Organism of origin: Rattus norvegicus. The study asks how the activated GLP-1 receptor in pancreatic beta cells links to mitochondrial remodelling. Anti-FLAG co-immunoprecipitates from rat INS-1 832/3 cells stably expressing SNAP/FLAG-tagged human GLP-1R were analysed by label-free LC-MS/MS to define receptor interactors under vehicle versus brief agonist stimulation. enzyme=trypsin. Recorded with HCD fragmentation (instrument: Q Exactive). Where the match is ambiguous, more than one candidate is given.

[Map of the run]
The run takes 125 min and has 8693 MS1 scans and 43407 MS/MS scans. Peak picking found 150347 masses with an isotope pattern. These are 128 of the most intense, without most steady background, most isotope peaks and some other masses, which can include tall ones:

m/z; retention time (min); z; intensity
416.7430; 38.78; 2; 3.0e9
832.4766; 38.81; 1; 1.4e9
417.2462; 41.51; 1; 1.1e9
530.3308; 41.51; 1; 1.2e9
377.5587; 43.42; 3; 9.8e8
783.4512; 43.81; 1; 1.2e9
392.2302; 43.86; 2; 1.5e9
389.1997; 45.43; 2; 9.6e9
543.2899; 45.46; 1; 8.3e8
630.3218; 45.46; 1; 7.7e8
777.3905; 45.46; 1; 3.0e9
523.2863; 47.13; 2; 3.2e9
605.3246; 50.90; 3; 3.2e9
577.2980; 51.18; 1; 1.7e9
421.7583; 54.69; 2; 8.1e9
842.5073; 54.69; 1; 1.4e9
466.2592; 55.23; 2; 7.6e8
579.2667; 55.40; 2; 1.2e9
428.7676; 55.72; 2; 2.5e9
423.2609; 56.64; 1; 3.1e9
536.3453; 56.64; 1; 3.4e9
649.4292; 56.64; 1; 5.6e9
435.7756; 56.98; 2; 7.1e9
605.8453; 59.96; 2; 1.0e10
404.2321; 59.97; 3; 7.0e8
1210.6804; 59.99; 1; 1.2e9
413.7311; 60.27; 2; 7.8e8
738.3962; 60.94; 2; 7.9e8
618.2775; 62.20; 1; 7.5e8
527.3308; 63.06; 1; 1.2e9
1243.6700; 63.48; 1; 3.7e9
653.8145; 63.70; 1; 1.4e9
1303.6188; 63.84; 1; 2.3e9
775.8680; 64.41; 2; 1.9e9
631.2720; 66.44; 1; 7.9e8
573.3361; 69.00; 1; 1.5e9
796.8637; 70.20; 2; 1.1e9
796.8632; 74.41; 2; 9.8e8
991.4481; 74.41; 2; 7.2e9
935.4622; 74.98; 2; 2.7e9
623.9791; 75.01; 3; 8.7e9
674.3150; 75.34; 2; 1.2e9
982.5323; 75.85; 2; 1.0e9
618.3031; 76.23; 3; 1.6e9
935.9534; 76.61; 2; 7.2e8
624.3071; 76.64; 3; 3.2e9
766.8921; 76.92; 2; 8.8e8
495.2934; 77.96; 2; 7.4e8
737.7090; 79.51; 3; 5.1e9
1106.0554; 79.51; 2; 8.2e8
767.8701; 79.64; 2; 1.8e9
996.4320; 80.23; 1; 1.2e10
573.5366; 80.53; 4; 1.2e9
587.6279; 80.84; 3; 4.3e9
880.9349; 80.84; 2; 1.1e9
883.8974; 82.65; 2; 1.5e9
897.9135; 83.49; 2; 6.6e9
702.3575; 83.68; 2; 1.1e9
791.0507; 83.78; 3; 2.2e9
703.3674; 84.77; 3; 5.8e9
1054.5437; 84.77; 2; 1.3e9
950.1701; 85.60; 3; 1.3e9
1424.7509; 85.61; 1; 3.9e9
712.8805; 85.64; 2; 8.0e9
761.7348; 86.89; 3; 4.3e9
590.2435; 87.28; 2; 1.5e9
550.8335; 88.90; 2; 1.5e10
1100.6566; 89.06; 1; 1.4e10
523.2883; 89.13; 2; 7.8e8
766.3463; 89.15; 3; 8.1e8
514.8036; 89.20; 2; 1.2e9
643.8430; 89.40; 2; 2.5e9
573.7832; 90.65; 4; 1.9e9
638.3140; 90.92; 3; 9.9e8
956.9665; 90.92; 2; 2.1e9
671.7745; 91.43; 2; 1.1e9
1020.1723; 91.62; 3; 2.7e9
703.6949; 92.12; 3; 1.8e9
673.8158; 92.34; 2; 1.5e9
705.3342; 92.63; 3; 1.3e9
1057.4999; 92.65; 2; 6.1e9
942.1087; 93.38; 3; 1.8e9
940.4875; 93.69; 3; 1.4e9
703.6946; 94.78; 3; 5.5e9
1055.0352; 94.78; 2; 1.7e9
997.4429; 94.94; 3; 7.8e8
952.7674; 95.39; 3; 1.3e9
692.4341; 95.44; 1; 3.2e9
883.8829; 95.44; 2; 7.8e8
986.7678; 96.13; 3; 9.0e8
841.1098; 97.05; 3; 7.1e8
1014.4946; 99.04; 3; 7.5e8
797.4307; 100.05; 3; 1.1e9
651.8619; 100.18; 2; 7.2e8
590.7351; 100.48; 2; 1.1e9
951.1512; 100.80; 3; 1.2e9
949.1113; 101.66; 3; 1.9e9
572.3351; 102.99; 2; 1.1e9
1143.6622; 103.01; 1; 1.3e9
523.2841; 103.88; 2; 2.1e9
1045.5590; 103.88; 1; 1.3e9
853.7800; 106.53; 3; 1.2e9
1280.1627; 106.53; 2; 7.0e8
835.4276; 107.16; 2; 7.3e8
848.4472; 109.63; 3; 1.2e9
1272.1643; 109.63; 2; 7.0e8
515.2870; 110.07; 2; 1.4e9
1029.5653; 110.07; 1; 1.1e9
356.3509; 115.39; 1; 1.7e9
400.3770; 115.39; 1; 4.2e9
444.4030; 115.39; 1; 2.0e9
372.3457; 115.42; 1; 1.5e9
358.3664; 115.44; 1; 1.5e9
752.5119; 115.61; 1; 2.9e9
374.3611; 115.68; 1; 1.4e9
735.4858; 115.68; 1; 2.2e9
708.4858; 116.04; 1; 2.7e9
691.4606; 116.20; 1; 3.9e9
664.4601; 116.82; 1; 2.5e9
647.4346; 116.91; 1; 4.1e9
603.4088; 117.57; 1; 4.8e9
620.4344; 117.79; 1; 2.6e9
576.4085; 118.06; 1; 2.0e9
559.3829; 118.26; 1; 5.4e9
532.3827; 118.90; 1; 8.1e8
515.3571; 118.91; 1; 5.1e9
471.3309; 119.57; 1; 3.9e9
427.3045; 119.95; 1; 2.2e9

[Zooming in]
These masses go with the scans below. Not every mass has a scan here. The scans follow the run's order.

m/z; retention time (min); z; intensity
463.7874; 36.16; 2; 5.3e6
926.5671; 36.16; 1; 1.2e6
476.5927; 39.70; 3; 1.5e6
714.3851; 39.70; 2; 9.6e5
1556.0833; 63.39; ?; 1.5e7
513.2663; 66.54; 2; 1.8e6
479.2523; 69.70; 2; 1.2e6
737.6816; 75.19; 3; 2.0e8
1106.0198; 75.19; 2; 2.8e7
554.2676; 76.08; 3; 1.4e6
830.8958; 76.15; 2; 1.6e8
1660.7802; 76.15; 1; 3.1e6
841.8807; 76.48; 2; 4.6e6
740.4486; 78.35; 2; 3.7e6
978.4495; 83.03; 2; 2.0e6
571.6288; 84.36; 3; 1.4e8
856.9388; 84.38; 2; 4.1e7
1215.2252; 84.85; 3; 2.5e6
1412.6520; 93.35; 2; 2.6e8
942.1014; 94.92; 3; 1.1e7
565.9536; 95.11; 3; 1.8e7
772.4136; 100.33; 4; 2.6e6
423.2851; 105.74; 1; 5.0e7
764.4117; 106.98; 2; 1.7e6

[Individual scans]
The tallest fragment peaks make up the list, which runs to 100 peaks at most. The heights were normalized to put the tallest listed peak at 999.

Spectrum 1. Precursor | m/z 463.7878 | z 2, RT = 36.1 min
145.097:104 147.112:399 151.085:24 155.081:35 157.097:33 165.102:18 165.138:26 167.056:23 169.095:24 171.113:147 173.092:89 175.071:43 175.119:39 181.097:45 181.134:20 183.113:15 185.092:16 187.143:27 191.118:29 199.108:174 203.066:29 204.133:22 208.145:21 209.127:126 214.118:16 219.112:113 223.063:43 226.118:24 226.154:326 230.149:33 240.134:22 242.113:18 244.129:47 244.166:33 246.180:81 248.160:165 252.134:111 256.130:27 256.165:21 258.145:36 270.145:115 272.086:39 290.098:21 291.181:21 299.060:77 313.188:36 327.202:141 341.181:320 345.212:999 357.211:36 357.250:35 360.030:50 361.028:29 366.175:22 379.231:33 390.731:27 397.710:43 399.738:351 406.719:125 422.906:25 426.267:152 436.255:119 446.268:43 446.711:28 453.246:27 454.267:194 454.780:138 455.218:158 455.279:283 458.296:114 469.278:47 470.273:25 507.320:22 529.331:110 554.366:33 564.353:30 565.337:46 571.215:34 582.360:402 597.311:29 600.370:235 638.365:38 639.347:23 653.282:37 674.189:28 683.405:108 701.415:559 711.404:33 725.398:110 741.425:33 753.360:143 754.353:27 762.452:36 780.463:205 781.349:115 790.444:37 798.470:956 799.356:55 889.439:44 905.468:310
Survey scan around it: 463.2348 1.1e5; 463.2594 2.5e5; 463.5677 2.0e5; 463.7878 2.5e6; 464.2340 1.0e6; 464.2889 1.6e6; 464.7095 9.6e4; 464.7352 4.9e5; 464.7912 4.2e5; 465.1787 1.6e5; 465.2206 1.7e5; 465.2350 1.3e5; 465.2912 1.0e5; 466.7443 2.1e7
Putative peptide: KPTAALPTK
Match confidence: 0.99
Ion assignments: 145.097 -> int TA-28, 147.112 -> y1, 155.081 -> int TA-18, 171.113 -> int PT-28, 173.092 -> int TA, 181.097 -> int PT-18, 199.108 -> int PT, 208.145 -> b2-18, 209.127 -> b2-17, 226.118 -> int TAA-18, 226.154 -> b2, 230.149 -> y2-18, 244.129 -> int TAA, 248.160 -> y2, 252.134 -> int PTA-18, 256.165 -> y5-18(2+), 270.145 -> int PTA, 327.202 -> b3, 341.181 -> int PTAA, 345.212 -> y3, 357.211 -> int TAAL, 390.731 -> b8(2+), 399.738 -> y8(2+), 454.267 -> int PTAAL, 454.780 -> prec-18(2+), 458.296 -> y4, 469.278 -> b5, 529.331 -> y5, 554.366 -> a6, 564.353 -> b6-18, 565.337 -> b6-17, 582.360 -> b6, 600.370 -> y6, 683.405 -> y7-18, 701.415 -> y7, 762.452 -> b8-18, 780.463 -> b8, 798.470 -> y8

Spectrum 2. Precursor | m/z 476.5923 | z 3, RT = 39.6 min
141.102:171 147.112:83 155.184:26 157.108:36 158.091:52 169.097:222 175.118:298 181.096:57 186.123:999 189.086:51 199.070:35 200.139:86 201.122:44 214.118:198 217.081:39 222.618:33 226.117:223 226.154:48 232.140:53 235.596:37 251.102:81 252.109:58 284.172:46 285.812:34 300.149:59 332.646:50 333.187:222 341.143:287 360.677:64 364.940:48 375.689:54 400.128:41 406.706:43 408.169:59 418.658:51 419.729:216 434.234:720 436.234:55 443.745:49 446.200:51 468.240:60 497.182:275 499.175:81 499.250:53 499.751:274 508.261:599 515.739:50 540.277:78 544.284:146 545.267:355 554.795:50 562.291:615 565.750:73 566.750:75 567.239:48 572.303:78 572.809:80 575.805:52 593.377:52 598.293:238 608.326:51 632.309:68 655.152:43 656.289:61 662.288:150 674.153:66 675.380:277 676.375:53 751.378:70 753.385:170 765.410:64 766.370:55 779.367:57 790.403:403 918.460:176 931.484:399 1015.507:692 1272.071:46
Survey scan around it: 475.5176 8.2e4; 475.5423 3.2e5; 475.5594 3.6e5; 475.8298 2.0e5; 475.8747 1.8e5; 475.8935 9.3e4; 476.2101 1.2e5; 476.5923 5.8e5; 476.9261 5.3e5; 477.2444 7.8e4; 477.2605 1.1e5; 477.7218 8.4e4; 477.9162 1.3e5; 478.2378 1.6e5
Putative peptide: NVAKPQDLQTTGR
Match confidence: 0.99
Ion assignments: 157.108 -> y1-18, 158.091 -> y1-17, 175.118 -> y1, 186.123 -> a2, 200.139 -> int AK, 214.118 -> b2, 226.117 -> int PQ, 226.154 -> int KP, 232.140 -> y2, 333.187 -> y3, 341.143 -> int PQD, 434.234 -> y4, 499.250 -> y9-18(2+), 499.751 -> y9-17(2+), 508.261 -> y9(2+), 544.284 -> y5-18, 545.267 -> y5-17, 562.291 -> y5, 572.303 -> y10(2+), 572.809 -> y10(2+) 13C, 675.380 -> y6, 753.385 -> b7, 790.403 -> y7, 918.460 -> y8, 1015.507 -> y9

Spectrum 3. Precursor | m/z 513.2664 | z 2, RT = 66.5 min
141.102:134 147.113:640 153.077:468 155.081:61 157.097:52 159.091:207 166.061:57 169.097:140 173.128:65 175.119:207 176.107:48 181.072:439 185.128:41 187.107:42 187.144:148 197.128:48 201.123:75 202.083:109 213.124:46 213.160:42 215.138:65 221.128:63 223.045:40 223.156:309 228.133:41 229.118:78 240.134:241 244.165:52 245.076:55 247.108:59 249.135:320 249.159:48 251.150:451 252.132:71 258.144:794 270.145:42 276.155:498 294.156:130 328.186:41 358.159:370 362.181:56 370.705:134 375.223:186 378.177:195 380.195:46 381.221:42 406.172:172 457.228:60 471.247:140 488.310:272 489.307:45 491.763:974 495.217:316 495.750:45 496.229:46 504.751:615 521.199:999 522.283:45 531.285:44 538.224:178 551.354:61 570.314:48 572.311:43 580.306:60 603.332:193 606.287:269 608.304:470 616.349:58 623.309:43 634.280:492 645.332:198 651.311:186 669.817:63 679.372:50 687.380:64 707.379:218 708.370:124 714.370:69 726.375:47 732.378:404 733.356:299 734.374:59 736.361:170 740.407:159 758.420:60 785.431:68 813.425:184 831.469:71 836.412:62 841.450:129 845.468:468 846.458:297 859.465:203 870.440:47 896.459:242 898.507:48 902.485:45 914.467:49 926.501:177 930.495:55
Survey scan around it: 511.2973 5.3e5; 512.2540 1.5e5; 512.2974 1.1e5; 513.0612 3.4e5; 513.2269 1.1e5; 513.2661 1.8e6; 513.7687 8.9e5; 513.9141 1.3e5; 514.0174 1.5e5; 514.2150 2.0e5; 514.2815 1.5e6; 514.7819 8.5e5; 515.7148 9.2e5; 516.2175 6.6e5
Putative peptide: (carb)-HLEDLVEK
Match confidence: 0.90
Ion assignments: 147.113 -> y1, 153.077 -> a1, 181.072 -> b1, 258.144 -> y2-18, 276.155 -> y2, 294.156 -> b2, 328.186 -> int DLV, 358.159 -> int LED, 375.223 -> y3, 457.228 -> int EDLV, 471.247 -> int LEDL, 488.310 -> y4, 504.751 -> prec-17(2+), 538.224 -> b4, 603.332 -> y5, 651.311 -> b5, 714.370 -> y6-18, 732.378 -> y6, 845.468 -> y7

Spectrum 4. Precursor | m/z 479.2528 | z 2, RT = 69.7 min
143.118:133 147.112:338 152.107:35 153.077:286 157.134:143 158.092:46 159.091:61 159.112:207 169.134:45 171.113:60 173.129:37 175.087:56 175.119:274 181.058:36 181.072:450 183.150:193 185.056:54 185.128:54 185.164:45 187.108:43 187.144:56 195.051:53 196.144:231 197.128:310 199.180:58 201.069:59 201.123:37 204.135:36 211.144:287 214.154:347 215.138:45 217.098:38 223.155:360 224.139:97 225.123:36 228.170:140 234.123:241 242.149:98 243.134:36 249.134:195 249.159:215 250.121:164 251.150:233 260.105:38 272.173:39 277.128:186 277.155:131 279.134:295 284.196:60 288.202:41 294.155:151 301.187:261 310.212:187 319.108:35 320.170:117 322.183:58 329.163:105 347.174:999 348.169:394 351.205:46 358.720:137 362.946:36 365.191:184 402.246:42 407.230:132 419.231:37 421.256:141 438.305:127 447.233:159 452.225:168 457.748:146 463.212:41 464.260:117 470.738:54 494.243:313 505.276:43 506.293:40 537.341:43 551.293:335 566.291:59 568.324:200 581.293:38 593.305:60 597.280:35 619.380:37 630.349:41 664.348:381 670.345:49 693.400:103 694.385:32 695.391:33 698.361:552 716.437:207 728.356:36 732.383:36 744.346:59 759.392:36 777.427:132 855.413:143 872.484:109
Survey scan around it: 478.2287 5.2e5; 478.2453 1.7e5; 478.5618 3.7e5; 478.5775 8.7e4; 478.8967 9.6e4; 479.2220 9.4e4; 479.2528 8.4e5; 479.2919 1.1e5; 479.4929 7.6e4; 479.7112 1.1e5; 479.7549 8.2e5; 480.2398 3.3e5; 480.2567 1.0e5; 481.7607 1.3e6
Putative peptide: (carb)-HIAVFPCK
Match confidence: 0.90
Ion assignments: 147.112 -> y1, 153.077 -> a1, 181.072 -> b1, 250.121 -> y2, 284.196 -> int IAV, 294.155 -> b2, 329.163 -> y3-18, 347.174 -> y3, 365.191 -> b3, 464.260 -> b4, 470.738 -> prec-17(2+), 494.243 -> y4, 593.305 -> y5, 664.348 -> y6, 777.427 -> y7

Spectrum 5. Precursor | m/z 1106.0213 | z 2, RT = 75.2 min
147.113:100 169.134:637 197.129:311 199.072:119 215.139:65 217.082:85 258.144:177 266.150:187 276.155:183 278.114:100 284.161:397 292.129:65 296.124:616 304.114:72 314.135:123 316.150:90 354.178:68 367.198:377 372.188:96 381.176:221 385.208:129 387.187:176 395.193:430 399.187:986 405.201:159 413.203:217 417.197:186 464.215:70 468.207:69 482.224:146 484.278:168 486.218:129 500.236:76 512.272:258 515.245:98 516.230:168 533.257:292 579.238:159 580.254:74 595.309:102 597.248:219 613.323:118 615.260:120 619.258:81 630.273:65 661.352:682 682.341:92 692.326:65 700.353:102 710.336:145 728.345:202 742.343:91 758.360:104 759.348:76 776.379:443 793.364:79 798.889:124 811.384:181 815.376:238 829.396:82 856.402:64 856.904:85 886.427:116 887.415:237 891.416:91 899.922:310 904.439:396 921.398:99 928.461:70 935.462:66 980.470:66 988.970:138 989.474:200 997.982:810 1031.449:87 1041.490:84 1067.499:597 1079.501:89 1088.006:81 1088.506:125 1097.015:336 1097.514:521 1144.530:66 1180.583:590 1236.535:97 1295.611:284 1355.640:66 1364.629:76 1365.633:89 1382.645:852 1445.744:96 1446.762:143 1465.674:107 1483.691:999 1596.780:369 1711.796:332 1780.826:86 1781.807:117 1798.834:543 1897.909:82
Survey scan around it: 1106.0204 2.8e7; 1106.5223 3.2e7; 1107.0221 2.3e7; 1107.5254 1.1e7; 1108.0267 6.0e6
Putative peptide: ESPVSDLTSDLYQDKQEEK
Match confidence: 0.99
Ion assignments: 147.113 -> y1, 169.134 -> int PV-28, 197.129 -> int PV, 199.072 -> b2-18, 215.139 -> int LT, 217.082 -> b2, 258.144 -> y2-18, 266.150 -> int SPV-18, 276.155 -> y2, 284.161 -> int SPV, 292.129 -> int YQ, 296.124 -> b3-18, 304.114 -> int TSD, 314.135 -> b3, 316.150 -> int SDL, 372.188 -> int QDK, 385.208 -> a4, 387.187 -> y3-18, 395.193 -> b4-18, 399.187 -> int PVSD, 405.201 -> y3, 413.203 -> b4, 417.197 -> int SDLT, 482.224 -> b5-18, 500.236 -> b5, 512.272 -> int PVSDL, 515.245 -> y4-18, 516.230 -> y4-17, 533.257 -> y4, 597.248 -> b6-18, 613.323 -> int PVSDLT, 615.260 -> b6, 661.352 -> y5, 700.353 -> a7, 710.336 -> b7-18, 728.345 -> b7, 742.343 -> y12(2+), 758.360 -> y6-18, 759.348 -> y6-17, 776.379 -> y6, 798.889 -> y13(2+), 811.384 -> b8-18, 829.396 -> b8, 856.402 -> y14(2+), 856.904 -> y14(2+) 13C, 886.427 -> y7-18, 887.415 -> y7-17, 891.416 -> y15-17(2+), 899.922 -> y15(2+), 904.439 -> y7, 988.970 -> y17-18(2+), 989.474 -> y17-17(2+), 997.982 -> y17(2+), 1031.449 -> b10, 1041.490 -> y18(2+), 1067.499 -> y8, 1097.015 -> prec-18(2+), 1097.514 -> prec-17(2+), 1144.530 -> b11, 1180.583 -> y9, 1295.611 -> y10, 1364.629 -> y11-18, 1365.633 -> y11-18 13C, 1382.645 -> y11, 1465.674 -> y12-18, 1483.691 -> y12, 1596.780 -> y13, 1711.796 -> y14, 1780.826 -> y15-18, 1781.807 -> y15-17, 1798.834 -> y15, 1897.909 -> y16

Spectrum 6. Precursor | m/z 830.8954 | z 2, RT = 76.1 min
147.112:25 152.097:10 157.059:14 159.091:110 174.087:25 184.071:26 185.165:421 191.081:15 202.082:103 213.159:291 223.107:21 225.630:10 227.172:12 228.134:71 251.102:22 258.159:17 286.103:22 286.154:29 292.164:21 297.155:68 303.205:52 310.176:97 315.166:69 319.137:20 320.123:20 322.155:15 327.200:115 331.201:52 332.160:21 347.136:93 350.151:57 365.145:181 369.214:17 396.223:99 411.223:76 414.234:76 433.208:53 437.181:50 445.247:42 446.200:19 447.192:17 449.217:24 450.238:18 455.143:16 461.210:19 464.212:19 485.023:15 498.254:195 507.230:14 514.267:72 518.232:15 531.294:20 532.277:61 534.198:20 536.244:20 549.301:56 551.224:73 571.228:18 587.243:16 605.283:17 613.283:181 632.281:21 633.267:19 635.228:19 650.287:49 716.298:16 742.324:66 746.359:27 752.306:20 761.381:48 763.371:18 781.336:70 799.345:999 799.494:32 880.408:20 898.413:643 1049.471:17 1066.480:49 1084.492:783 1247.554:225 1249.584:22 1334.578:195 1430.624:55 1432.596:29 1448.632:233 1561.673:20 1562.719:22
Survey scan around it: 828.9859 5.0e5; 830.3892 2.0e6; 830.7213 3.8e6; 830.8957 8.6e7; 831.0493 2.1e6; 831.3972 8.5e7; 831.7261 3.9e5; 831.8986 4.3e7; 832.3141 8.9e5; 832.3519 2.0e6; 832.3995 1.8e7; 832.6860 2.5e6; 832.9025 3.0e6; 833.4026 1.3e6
Putative peptide: VLNSYWVGEDSTYK
Match confidence: 0.99
Ion assignments: 147.112 -> y1, 159.091 -> imm. W, 174.087 -> int NS-28, 184.071 -> int NS-18, 185.165 -> a2, 202.082 -> int NS, 213.159 -> b2, 223.107 -> int SY-28, 228.134 -> int LN, 251.102 -> int SY, 258.159 -> int WV-28, 286.154 -> int WV, 292.164 -> y2-18, 297.155 -> int LNS-18, 310.176 -> y2, 315.166 -> int LNS, 322.155 -> int YW-28, 327.200 -> b3, 347.136 -> int NSY-18, 350.151 -> int YW, 365.145 -> int NSY, 396.223 -> b4-18, 411.223 -> y3, 414.234 -> b4, 437.181 -> int SYW, 449.217 -> int YWV, 498.254 -> y4, 551.224 -> int NSYW, 613.283 -> y5, 716.298 -> y12-17(2+), 742.324 -> y6, 763.371 -> b6, 781.336 -> y7-18, 799.345 -> y7, 880.408 -> y8-18, 898.413 -> y8, 1066.480 -> y9-18, 1084.492 -> y9, 1247.554 -> y10, 1334.578 -> y11, 1430.624 -> y12-18, 1448.632 -> y12

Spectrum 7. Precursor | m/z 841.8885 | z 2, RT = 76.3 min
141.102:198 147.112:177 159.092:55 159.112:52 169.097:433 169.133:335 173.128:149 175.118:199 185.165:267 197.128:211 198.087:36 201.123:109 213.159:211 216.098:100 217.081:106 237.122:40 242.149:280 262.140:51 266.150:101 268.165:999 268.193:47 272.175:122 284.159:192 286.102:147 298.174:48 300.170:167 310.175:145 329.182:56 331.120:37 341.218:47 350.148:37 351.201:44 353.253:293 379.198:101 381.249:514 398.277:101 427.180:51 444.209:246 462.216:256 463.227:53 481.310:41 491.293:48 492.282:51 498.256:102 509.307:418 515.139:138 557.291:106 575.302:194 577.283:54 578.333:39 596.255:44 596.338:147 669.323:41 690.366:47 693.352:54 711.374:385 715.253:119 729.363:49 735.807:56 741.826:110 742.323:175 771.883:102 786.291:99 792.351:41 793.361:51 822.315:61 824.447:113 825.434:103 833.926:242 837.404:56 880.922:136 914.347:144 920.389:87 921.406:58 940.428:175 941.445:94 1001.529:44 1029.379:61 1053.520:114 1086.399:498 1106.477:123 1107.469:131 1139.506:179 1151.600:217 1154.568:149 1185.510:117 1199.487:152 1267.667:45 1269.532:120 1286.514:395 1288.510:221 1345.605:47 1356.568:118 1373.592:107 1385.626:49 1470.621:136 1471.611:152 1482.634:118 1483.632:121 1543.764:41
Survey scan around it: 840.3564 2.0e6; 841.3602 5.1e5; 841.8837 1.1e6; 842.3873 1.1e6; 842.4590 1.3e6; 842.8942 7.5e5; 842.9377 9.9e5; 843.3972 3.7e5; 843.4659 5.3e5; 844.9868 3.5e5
Putative peptide: not identified

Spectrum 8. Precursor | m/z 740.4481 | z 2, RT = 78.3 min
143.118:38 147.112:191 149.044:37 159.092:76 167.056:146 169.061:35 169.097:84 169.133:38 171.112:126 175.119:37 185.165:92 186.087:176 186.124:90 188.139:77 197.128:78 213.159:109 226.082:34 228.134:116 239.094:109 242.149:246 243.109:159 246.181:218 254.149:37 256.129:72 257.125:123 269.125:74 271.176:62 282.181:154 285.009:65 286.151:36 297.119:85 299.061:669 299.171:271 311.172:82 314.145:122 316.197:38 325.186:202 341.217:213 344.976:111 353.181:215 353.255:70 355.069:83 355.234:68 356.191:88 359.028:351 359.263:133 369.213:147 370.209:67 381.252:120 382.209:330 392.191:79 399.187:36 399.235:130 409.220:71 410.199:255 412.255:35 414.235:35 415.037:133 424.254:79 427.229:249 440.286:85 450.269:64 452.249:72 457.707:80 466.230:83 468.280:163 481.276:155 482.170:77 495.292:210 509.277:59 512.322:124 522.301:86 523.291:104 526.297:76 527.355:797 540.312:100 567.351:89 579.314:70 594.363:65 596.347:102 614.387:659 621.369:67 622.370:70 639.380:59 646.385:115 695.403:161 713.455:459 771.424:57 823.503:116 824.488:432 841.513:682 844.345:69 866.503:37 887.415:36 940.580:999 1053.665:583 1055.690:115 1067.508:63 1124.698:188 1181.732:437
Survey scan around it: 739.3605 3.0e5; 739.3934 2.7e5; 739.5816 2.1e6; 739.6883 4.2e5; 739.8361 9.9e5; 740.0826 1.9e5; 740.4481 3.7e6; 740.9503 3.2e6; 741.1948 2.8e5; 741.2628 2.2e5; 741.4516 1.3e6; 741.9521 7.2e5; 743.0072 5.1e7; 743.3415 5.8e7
Putative peptide: LGQGALVQVSPALVK
Match confidence: 0.99
Ion assignments: 143.118 -> a2, 147.112 -> y1, 169.097 -> int PA, 171.112 -> b2, 185.165 -> int LV-28, 186.087 -> int GQ, 213.159 -> int LV, 228.134 -> int VQ, 242.149 -> int GAL, 243.109 -> int GQG, 246.181 -> y2, 256.129 -> int SPA, 257.125 -> int QGA, 271.176 -> a3, 282.181 -> int PAL, 299.171 -> b3, 314.145 -> int GQGA, 341.217 -> int LVQ, 356.191 -> b4, 359.263 -> y3, 369.213 -> int SPAL, 370.209 -> int QGAL, 399.235 -> a5, 409.220 -> b5-18, 410.199 -> b5-17, 412.255 -> y8-18(2+), 414.235 -> int VQVS, 427.229 -> b5, 440.286 -> int LVQV, 512.322 -> a6, 522.301 -> b6-18, 523.291 -> b6-17, 527.355 -> y5, 540.312 -> b6, 614.387 -> y6, 621.369 -> b7-18, 639.380 -> b7, 646.385 -> y13-18(2+), 713.455 -> y7, 823.503 -> y8-18, 824.488 -> y8-17, 841.513 -> y8, 866.503 -> b9, 940.580 -> y9, 1053.665 -> y10, 1124.698 -> y11, 1181.732 -> y12

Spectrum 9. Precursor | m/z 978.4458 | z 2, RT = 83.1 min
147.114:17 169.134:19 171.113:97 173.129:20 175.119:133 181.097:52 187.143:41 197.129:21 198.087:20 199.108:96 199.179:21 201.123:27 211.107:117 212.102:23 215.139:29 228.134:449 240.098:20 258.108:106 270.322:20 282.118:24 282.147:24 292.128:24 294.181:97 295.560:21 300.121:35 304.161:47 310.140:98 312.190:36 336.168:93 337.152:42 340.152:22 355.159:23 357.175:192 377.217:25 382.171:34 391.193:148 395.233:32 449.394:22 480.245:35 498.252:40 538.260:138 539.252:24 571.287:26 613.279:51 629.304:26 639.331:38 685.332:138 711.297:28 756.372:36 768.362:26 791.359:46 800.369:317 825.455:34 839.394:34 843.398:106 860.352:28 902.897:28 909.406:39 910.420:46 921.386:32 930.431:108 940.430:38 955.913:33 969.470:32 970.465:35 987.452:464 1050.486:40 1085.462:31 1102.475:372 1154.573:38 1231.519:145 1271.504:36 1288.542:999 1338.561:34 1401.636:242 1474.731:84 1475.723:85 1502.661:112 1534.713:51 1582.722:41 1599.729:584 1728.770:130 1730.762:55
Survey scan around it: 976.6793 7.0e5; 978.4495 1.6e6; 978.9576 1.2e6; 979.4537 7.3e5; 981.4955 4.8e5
Putative peptide: VQEPTLGEDGSSAFFSER
Match confidence: 0.90
Ion assignments: 171.113 -> int LG, 175.119 -> y1, 181.097 -> int PT-18, 187.143 -> int TL-28, 197.129 -> int TL-18, 199.108 -> int PT, 211.107 -> b2-17, 215.139 -> int TL, 228.134 -> b2, 240.098 -> int QE-18, 258.108 -> int QE, 294.181 -> int PTL-18, 304.161 -> y2, 312.190 -> int PTL, 337.152 -> int QEP-18, 340.152 -> b3-17, 355.159 -> int QEP, 357.175 -> b3, 391.193 -> y3, 498.252 -> int PTLGE, 538.260 -> y4, 613.279 -> int PTLGED, 685.332 -> y5, 756.372 -> y6, 791.359 -> y15-18(2+), 800.369 -> y15(2+), 843.398 -> y7, 930.431 -> y8, 987.452 -> y9, 1085.462 -> y10-17, 1102.475 -> y10, 1231.519 -> y11, 1271.504 -> y12-17, 1288.542 -> y12, 1401.636 -> y13, 1502.661 -> y14, 1599.729 -> y15, 1728.770 -> y16

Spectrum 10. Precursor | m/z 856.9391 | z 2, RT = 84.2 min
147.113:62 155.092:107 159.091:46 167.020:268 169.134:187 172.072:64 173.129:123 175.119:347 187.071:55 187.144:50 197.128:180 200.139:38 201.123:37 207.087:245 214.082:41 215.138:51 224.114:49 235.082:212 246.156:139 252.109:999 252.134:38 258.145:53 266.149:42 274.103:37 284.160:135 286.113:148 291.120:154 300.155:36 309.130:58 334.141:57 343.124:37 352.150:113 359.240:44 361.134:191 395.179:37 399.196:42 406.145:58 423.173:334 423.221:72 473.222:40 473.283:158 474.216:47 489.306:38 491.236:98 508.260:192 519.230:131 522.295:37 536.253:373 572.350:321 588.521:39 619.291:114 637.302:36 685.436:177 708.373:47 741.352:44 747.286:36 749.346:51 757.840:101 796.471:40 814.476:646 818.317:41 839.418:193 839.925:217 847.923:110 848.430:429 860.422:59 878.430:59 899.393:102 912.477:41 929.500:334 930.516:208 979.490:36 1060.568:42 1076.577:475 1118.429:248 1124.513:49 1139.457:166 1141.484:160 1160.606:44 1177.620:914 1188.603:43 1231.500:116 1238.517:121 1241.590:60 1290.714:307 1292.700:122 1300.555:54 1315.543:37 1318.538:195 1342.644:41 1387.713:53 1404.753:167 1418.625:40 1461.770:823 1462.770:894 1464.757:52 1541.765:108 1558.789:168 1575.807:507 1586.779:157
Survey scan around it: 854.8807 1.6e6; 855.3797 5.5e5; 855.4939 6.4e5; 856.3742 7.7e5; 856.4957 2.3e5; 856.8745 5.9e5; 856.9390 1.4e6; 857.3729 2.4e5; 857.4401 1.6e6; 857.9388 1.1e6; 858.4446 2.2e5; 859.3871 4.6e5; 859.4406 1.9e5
Putative peptide: HNGNITFDEIVNIAR
Match confidence: 0.99
Ion assignments: 172.072 -> int NG, 175.119 -> y1, 187.144 -> int IT-28, 197.128 -> int IT-18, 215.138 -> int IT, 224.114 -> a2, 235.082 -> b2-17, 246.156 -> y2, 252.109 -> b2, 286.113 -> int NGN, 291.120 -> b3-18, 309.130 -> b3, 359.240 -> y3, 395.179 -> a4, 399.196 -> int NGNI, 406.145 -> b4-17, 423.173 -> b4, 473.283 -> y4, 508.260 -> a5, 519.230 -> b5-17, 536.253 -> b5, 572.350 -> y5, 619.291 -> b6-18, 637.302 -> b6, 685.436 -> y6, 796.471 -> y7-18, 814.476 -> y7, 847.923 -> prec-18(2+), 848.430 -> prec-17(2+), 899.393 -> b8, 912.477 -> y8-17, 929.500 -> y8, 1076.577 -> y9, 1160.606 -> y10-17, 1177.620 -> y10, 1290.714 -> y11, 1387.713 -> y12-17, 1404.753 -> y12, 1461.770 -> y13, 1462.770 -> y13 13C, 1558.789 -> y14-17, 1575.807 -> y14

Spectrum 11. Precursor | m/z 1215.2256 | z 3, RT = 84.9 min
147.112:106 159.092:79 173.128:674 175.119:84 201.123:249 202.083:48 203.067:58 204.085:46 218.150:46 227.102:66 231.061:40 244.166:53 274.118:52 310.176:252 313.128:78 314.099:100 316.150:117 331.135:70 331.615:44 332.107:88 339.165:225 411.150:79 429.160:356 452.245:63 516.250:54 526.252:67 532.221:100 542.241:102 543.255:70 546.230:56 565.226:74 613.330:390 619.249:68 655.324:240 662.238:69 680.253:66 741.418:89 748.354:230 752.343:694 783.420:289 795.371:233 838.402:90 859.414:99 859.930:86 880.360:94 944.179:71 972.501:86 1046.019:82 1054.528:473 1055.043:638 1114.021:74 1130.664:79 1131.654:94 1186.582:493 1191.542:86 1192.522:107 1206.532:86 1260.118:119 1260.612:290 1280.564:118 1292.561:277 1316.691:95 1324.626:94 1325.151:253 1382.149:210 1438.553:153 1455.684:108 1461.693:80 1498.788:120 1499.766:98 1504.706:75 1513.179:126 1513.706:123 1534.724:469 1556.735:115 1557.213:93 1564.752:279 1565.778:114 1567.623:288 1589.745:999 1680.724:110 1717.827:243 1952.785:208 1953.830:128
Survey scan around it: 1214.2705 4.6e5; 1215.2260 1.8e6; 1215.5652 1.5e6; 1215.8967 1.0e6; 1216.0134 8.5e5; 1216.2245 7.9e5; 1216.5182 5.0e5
Putative peptide: SIDDTSNFDEFPESDILKPTVTTSNHPETDYK as its M+1 isotope
Match confidence: 0.95
Ion assignments: 147.112 -> y1, 173.128 -> a2, 201.123 -> b2, 202.083 -> int SN, 203.067 -> int SD, 227.102 -> int PE, 231.061 -> int DD, 310.176 -> y2, 314.099 -> int DDT-18, 316.150 -> b3, 332.107 -> int DDT, 429.160 -> int PESD, 526.252 -> y4, 532.221 -> b5, 542.241 -> int PESDI, 619.249 -> b6, 655.324 -> int PESDIL, 752.343 -> y6, 795.371 -> y14(2+), 859.414 -> y15(2+), 880.360 -> b8, 972.501 -> y17(2+), 1186.582 -> y21(2+), 1191.542 -> y10, 1260.118 -> y22(2+), 1260.612 -> y22(2+) 13C, 1292.561 -> y11, 1324.626 -> y23(2+), 1382.149 -> y24(2+), 1455.684 -> y25(2+), 1567.623 -> b14-17, 1589.745 -> y14, 1717.827 -> y15

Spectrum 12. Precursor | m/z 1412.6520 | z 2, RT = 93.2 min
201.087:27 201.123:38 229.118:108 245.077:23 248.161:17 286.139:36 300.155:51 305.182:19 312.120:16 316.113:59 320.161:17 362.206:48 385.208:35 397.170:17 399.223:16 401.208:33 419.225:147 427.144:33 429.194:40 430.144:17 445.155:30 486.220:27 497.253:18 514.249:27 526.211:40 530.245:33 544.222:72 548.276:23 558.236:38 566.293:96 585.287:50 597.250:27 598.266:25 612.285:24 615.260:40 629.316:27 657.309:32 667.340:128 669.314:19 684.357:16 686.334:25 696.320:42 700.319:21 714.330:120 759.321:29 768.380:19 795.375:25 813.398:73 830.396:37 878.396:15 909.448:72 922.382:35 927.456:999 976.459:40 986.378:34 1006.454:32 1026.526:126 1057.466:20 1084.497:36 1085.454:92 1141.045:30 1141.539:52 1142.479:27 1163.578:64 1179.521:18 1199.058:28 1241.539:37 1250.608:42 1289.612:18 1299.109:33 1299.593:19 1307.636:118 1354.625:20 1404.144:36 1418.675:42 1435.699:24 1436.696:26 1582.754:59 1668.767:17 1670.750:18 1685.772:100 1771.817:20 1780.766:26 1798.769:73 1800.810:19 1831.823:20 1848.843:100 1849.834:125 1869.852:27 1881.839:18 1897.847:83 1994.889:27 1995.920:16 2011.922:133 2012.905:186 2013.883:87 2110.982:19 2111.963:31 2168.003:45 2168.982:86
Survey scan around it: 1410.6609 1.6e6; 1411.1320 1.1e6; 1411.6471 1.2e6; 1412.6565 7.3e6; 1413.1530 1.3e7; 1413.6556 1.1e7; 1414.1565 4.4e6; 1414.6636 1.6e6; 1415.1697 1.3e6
Putative peptide: VEAEDVGVYYCAN(deam)LQELPYTFGGGTK
Match confidence: 0.50
Alternatives: VEAEDVGVYYCANLQ(deam)ELPYTFGGGTK, probability 0.35
Ion assignments (top candidate): 201.087 -> int EA, 201.123 -> a2, 229.118 -> b2, 245.077 -> int ED, 248.161 -> y2, 300.155 -> b3, 305.182 -> y3, 316.113 -> int AED, 320.161 -> int GVY, 362.206 -> y4, 401.208 -> y5-18, 419.225 -> y5, 429.194 -> b4, 430.144 -> int YYC, 445.155 -> int EAED, 486.220 -> int N(deam)LQE, 526.211 -> b5-18, 544.222 -> b5, 548.276 -> y6-18, 566.293 -> y6, 667.340 -> y7, 700.319 -> b7, 830.396 -> y8, 909.448 -> y9-18, 927.456 -> y9, 1141.045 -> y21(2+), 1141.539 -> y21(2+) 13C, 1404.144 -> prec-17(2+), 1869.852 -> a17, 1897.847 -> b17, 1994.889 -> b18

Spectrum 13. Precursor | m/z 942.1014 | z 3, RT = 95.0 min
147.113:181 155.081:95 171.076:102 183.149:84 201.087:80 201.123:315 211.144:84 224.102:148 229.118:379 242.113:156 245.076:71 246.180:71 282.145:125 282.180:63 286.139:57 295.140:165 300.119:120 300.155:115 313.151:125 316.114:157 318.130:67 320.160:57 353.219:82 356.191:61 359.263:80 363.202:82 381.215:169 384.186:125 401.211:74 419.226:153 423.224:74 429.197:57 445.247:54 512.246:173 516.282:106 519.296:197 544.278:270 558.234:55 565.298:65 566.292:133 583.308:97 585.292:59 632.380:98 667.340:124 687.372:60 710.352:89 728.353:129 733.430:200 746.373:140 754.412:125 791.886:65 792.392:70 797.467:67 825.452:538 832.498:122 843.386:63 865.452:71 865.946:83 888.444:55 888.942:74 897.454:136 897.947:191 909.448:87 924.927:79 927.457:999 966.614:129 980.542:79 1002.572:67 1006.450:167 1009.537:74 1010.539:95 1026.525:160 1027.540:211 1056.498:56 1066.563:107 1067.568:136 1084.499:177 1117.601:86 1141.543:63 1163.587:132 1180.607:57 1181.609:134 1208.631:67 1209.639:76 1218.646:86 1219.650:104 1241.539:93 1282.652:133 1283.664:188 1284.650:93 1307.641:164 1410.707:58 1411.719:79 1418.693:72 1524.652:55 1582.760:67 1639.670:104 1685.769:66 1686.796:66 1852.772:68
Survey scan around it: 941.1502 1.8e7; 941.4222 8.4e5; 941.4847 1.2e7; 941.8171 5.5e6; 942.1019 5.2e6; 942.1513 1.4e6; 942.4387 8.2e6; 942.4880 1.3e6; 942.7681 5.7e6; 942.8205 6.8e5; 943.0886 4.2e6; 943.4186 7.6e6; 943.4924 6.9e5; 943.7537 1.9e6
Putative peptide: VEAEDVGVYYCANLQ(deam)ELPYTFGGGTK
Match confidence: 0.40
Alternatives: VEAEDVGVYYCAN(deam)LQELPYTFGGGTK, probability 0.40; VEAEDVGVYYCANLQELPYTFGGGTK as its M+1 isotope, probability 0.05
Ion assignments (top candidate): 147.113 -> y1, 201.123 -> a2, 229.118 -> b2, 282.145 -> b3-18, 300.155 -> b3, 316.114 -> int AED, 320.160 -> int GVY, 401.211 -> y5-18, 419.226 -> y5, 429.197 -> b4, 566.292 -> y6, 585.292 -> y11(2+), 667.340 -> y7, 909.448 -> y9-18, 927.457 -> y9, 1411.719 -> y13

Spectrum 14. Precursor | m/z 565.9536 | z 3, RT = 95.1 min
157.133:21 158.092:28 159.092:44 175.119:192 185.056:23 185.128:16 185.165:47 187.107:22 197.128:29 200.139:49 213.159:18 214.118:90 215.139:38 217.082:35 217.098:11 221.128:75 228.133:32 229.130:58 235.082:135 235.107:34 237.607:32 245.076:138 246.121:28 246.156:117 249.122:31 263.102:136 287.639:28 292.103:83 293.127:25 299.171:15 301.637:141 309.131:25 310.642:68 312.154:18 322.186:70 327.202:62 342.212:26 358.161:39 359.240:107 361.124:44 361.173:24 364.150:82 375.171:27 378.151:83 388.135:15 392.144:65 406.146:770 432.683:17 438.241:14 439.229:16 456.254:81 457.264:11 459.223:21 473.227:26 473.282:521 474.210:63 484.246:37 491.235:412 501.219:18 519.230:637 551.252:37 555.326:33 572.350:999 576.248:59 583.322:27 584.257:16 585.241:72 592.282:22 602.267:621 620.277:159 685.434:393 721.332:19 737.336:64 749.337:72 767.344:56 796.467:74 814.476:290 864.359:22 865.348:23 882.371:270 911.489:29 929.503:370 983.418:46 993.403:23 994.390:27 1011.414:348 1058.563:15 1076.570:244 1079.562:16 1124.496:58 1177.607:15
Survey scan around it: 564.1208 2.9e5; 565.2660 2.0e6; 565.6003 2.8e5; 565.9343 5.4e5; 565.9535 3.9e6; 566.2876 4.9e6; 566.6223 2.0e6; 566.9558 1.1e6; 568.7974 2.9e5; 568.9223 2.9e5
Putative peptide: HN(-nh3)GNITFDEIVNIAR
Match confidence: 0.45
Alternatives: HNGN(-nh3)ITFDEIVNIAR, probability 0.25
Ion assignments (top candidate): 157.133 -> int IA-28, 158.092 -> y1-17, 175.119 -> y1, 185.128 -> int IA, 185.165 -> int IV-28, 197.128 -> int IT-18, 200.139 -> int NI-28, 213.159 -> int IV, 214.118 -> int VN, 215.139 -> int IT, 217.082 -> int DE-28, 221.128 -> int TF-28, 228.133 -> int NI, 229.130 -> y2-17, 235.082 -> b2, 235.107 -> int FD-28, 245.076 -> int DE, 246.156 -> y2, 249.122 -> int TF, 263.102 -> int FD, 292.103 -> b3, 299.171 -> int NIA, 301.637 -> b6-18(2+), 310.642 -> b6(2+), 327.202 -> int IVN, 342.212 -> y3-17, 358.161 -> int DEI, 359.240 -> y3, 364.150 -> int TFD, 375.171 -> b7-18(2+), 378.151 -> a4, 388.135 -> b4-18, 392.144 -> int FDE, 406.146 -> b4, 432.683 -> b8-18(2+), 456.254 -> y4-17, 473.282 -> y4, 491.235 -> a5, 501.219 -> b5-18, 519.230 -> b5, 555.326 -> y5-17, 572.350 -> y5, 592.282 -> a6, 602.267 -> b6-18, 620.277 -> b6, 685.434 -> y6, 749.337 -> b7-18, 767.344 -> b7, 796.467 -> y7-18, 814.476 -> y7, 864.359 -> b8-18, 865.348 -> b8-17, 882.371 -> b8, 911.489 -> y8-18, 929.503 -> y8, 983.418 -> a9, 993.403 -> b9-18, 994.390 -> b9-17, 1011.414 -> b9, 1058.563 -> y9-18, 1076.570 -> y9, 1124.496 -> b10, 1177.607 -> y10

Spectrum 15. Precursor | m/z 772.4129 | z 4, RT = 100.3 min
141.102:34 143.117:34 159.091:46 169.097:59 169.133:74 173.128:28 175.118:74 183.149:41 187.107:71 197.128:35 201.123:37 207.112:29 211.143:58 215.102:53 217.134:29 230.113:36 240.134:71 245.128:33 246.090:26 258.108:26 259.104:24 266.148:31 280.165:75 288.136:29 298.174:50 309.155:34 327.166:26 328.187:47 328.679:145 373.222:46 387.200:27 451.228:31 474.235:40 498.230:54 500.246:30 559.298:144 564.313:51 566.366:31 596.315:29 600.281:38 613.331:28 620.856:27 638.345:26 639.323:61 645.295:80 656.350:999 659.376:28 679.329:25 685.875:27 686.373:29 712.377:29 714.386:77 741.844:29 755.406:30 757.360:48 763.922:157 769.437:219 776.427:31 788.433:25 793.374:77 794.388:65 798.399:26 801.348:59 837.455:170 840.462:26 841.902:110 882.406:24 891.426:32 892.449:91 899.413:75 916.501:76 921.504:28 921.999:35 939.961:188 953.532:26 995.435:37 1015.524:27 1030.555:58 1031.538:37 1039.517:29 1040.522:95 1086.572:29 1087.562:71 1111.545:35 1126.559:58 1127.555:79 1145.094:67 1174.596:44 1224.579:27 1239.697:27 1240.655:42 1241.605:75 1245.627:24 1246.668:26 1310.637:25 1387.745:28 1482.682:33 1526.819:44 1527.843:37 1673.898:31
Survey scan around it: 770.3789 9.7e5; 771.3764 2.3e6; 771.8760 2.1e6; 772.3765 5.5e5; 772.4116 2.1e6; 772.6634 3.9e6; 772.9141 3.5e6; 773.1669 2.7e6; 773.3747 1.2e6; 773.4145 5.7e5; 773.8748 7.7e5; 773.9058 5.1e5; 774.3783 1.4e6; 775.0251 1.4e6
Putative peptide: GTKPFKPLEQLMGVFPAASGNFLPPTWR
Match confidence: 0.99
Ion assignments: 141.102 -> int PA-28, 159.091 -> imm. W, 169.097 -> int PA, 175.118 -> y1, 183.149 -> int PL-28, 211.143 -> int PL, 217.134 -> int PF-28, 230.113 -> int AAS, 240.134 -> int PAA, 245.128 -> int PF, 258.108 -> int EQ, 259.104 -> int SGN, 266.148 -> b5(2+), 288.136 -> int MGV, 327.166 -> int PAAS, 328.679 -> y5(2+), 373.222 -> int KPF, 387.200 -> int FPAA, 498.230 -> int PAASGN, 559.298 -> y4, 638.345 -> b18(3+), 639.323 -> y5-17, 656.350 -> y5, 659.376 -> b6, 685.875 -> b12(2+), 686.373 -> b20(3+), 714.386 -> b13(2+), 755.406 -> b14-17(2+), 763.922 -> b14(2+), 769.437 -> y6, 837.455 -> b15(2+), 916.501 -> y7, 921.504 -> b17(2+), 921.999 -> b17(2+) 13C, 1030.555 -> y8, 1087.562 -> y9, 1174.596 -> y10, 1239.697 -> b11, 1245.627 -> y11, 1526.819 -> b14, 1673.898 -> b15

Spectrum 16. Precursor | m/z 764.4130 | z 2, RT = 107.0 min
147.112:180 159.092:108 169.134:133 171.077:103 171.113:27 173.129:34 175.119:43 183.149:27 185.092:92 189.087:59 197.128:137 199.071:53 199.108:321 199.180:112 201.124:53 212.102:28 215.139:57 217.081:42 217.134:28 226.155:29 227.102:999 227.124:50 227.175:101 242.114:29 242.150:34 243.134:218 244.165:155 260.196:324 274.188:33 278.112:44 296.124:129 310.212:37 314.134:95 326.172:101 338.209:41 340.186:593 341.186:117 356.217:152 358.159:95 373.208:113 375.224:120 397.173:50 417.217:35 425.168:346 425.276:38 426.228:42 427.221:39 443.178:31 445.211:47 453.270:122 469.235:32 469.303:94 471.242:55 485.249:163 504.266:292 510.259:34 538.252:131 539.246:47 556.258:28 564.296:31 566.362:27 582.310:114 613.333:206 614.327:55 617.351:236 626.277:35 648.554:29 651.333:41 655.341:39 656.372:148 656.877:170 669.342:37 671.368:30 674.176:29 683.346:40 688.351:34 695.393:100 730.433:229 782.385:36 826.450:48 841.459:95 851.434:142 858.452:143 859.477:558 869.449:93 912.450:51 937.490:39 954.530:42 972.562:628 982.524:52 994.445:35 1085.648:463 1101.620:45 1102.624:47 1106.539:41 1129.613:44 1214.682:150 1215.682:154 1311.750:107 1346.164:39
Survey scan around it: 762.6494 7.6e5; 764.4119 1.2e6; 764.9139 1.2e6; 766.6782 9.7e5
Putative peptide: ESPELLELIEDLK
Match confidence: 0.99
Ion assignments: 147.112 -> y1, 189.087 -> a2, 199.071 -> b2-18, 217.081 -> b2, 260.196 -> y2, 296.124 -> b3-18, 314.134 -> b3, 338.209 -> int ELL-18, 340.186 -> int PEL, 356.217 -> int ELL, 358.159 -> int IED, 375.224 -> y3, 425.168 -> b4-18, 427.221 -> int SPEL, 443.178 -> b4, 453.270 -> int PELL, 469.303 -> int LLEL, 471.242 -> int LIED, 504.266 -> y4, 538.252 -> b5-18, 556.258 -> b5, 582.310 -> int PELLE, 617.351 -> y5, 651.333 -> b6-18, 656.372 -> y11(2+), 656.877 -> y11(2+) 13C, 669.342 -> b6, 695.393 -> int PELLEL, 730.433 -> y6, 841.459 -> y7-18, 859.477 -> y7, 972.562 -> y8, 1085.648 -> y9, 1214.682 -> y10, 1215.682 -> y10 13C, 1311.750 -> y11

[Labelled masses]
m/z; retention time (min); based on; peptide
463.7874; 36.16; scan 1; KPTAALPTK
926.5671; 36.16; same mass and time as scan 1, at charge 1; KPTAALPTK
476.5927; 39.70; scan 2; NVAKPQDLQTTGR
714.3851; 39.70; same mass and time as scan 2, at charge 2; NVAKPQDLQTTGR
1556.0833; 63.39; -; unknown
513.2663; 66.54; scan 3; (carb)-HLEDLVEK
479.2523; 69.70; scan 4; (carb)-HIAVFPCK
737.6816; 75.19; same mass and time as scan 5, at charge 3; ESPVSDLTSDLYQDKQEEK
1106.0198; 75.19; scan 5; ESPVSDLTSDLYQDKQEEK
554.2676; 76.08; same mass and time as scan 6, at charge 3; VLNSYWVGEDSTYK
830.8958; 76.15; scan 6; VLNSYWVGEDSTYK
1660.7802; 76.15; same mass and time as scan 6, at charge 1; VLNSYWVGEDSTYK
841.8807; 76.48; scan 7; unknown
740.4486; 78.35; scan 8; LGQGALVQVSPALVK
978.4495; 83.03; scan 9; VQEPTLGEDGSSAFFSER
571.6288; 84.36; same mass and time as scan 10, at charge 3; HNGNITFDEIVNIAR
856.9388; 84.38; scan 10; HNGNITFDEIVNIAR
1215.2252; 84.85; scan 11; SIDDTSNFDEFPESDILKPTVTTSNHPETDYK as its M+1 isotope
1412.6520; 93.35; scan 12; VEAEDVGVYYCAN(deam)LQELPYTFGGGTK (site uncertain)
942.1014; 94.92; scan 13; VEAEDVGVYYCANLQ(deam)ELPYTFGGGTK (modification uncertain)
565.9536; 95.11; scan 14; HN(-nh3)GNITFDEIVNIAR (only a guess)
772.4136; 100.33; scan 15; GTKPFKPLEQLMGVFPAASGNFLPPTWR
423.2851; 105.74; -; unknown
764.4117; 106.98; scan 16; ESPELLELIEDLK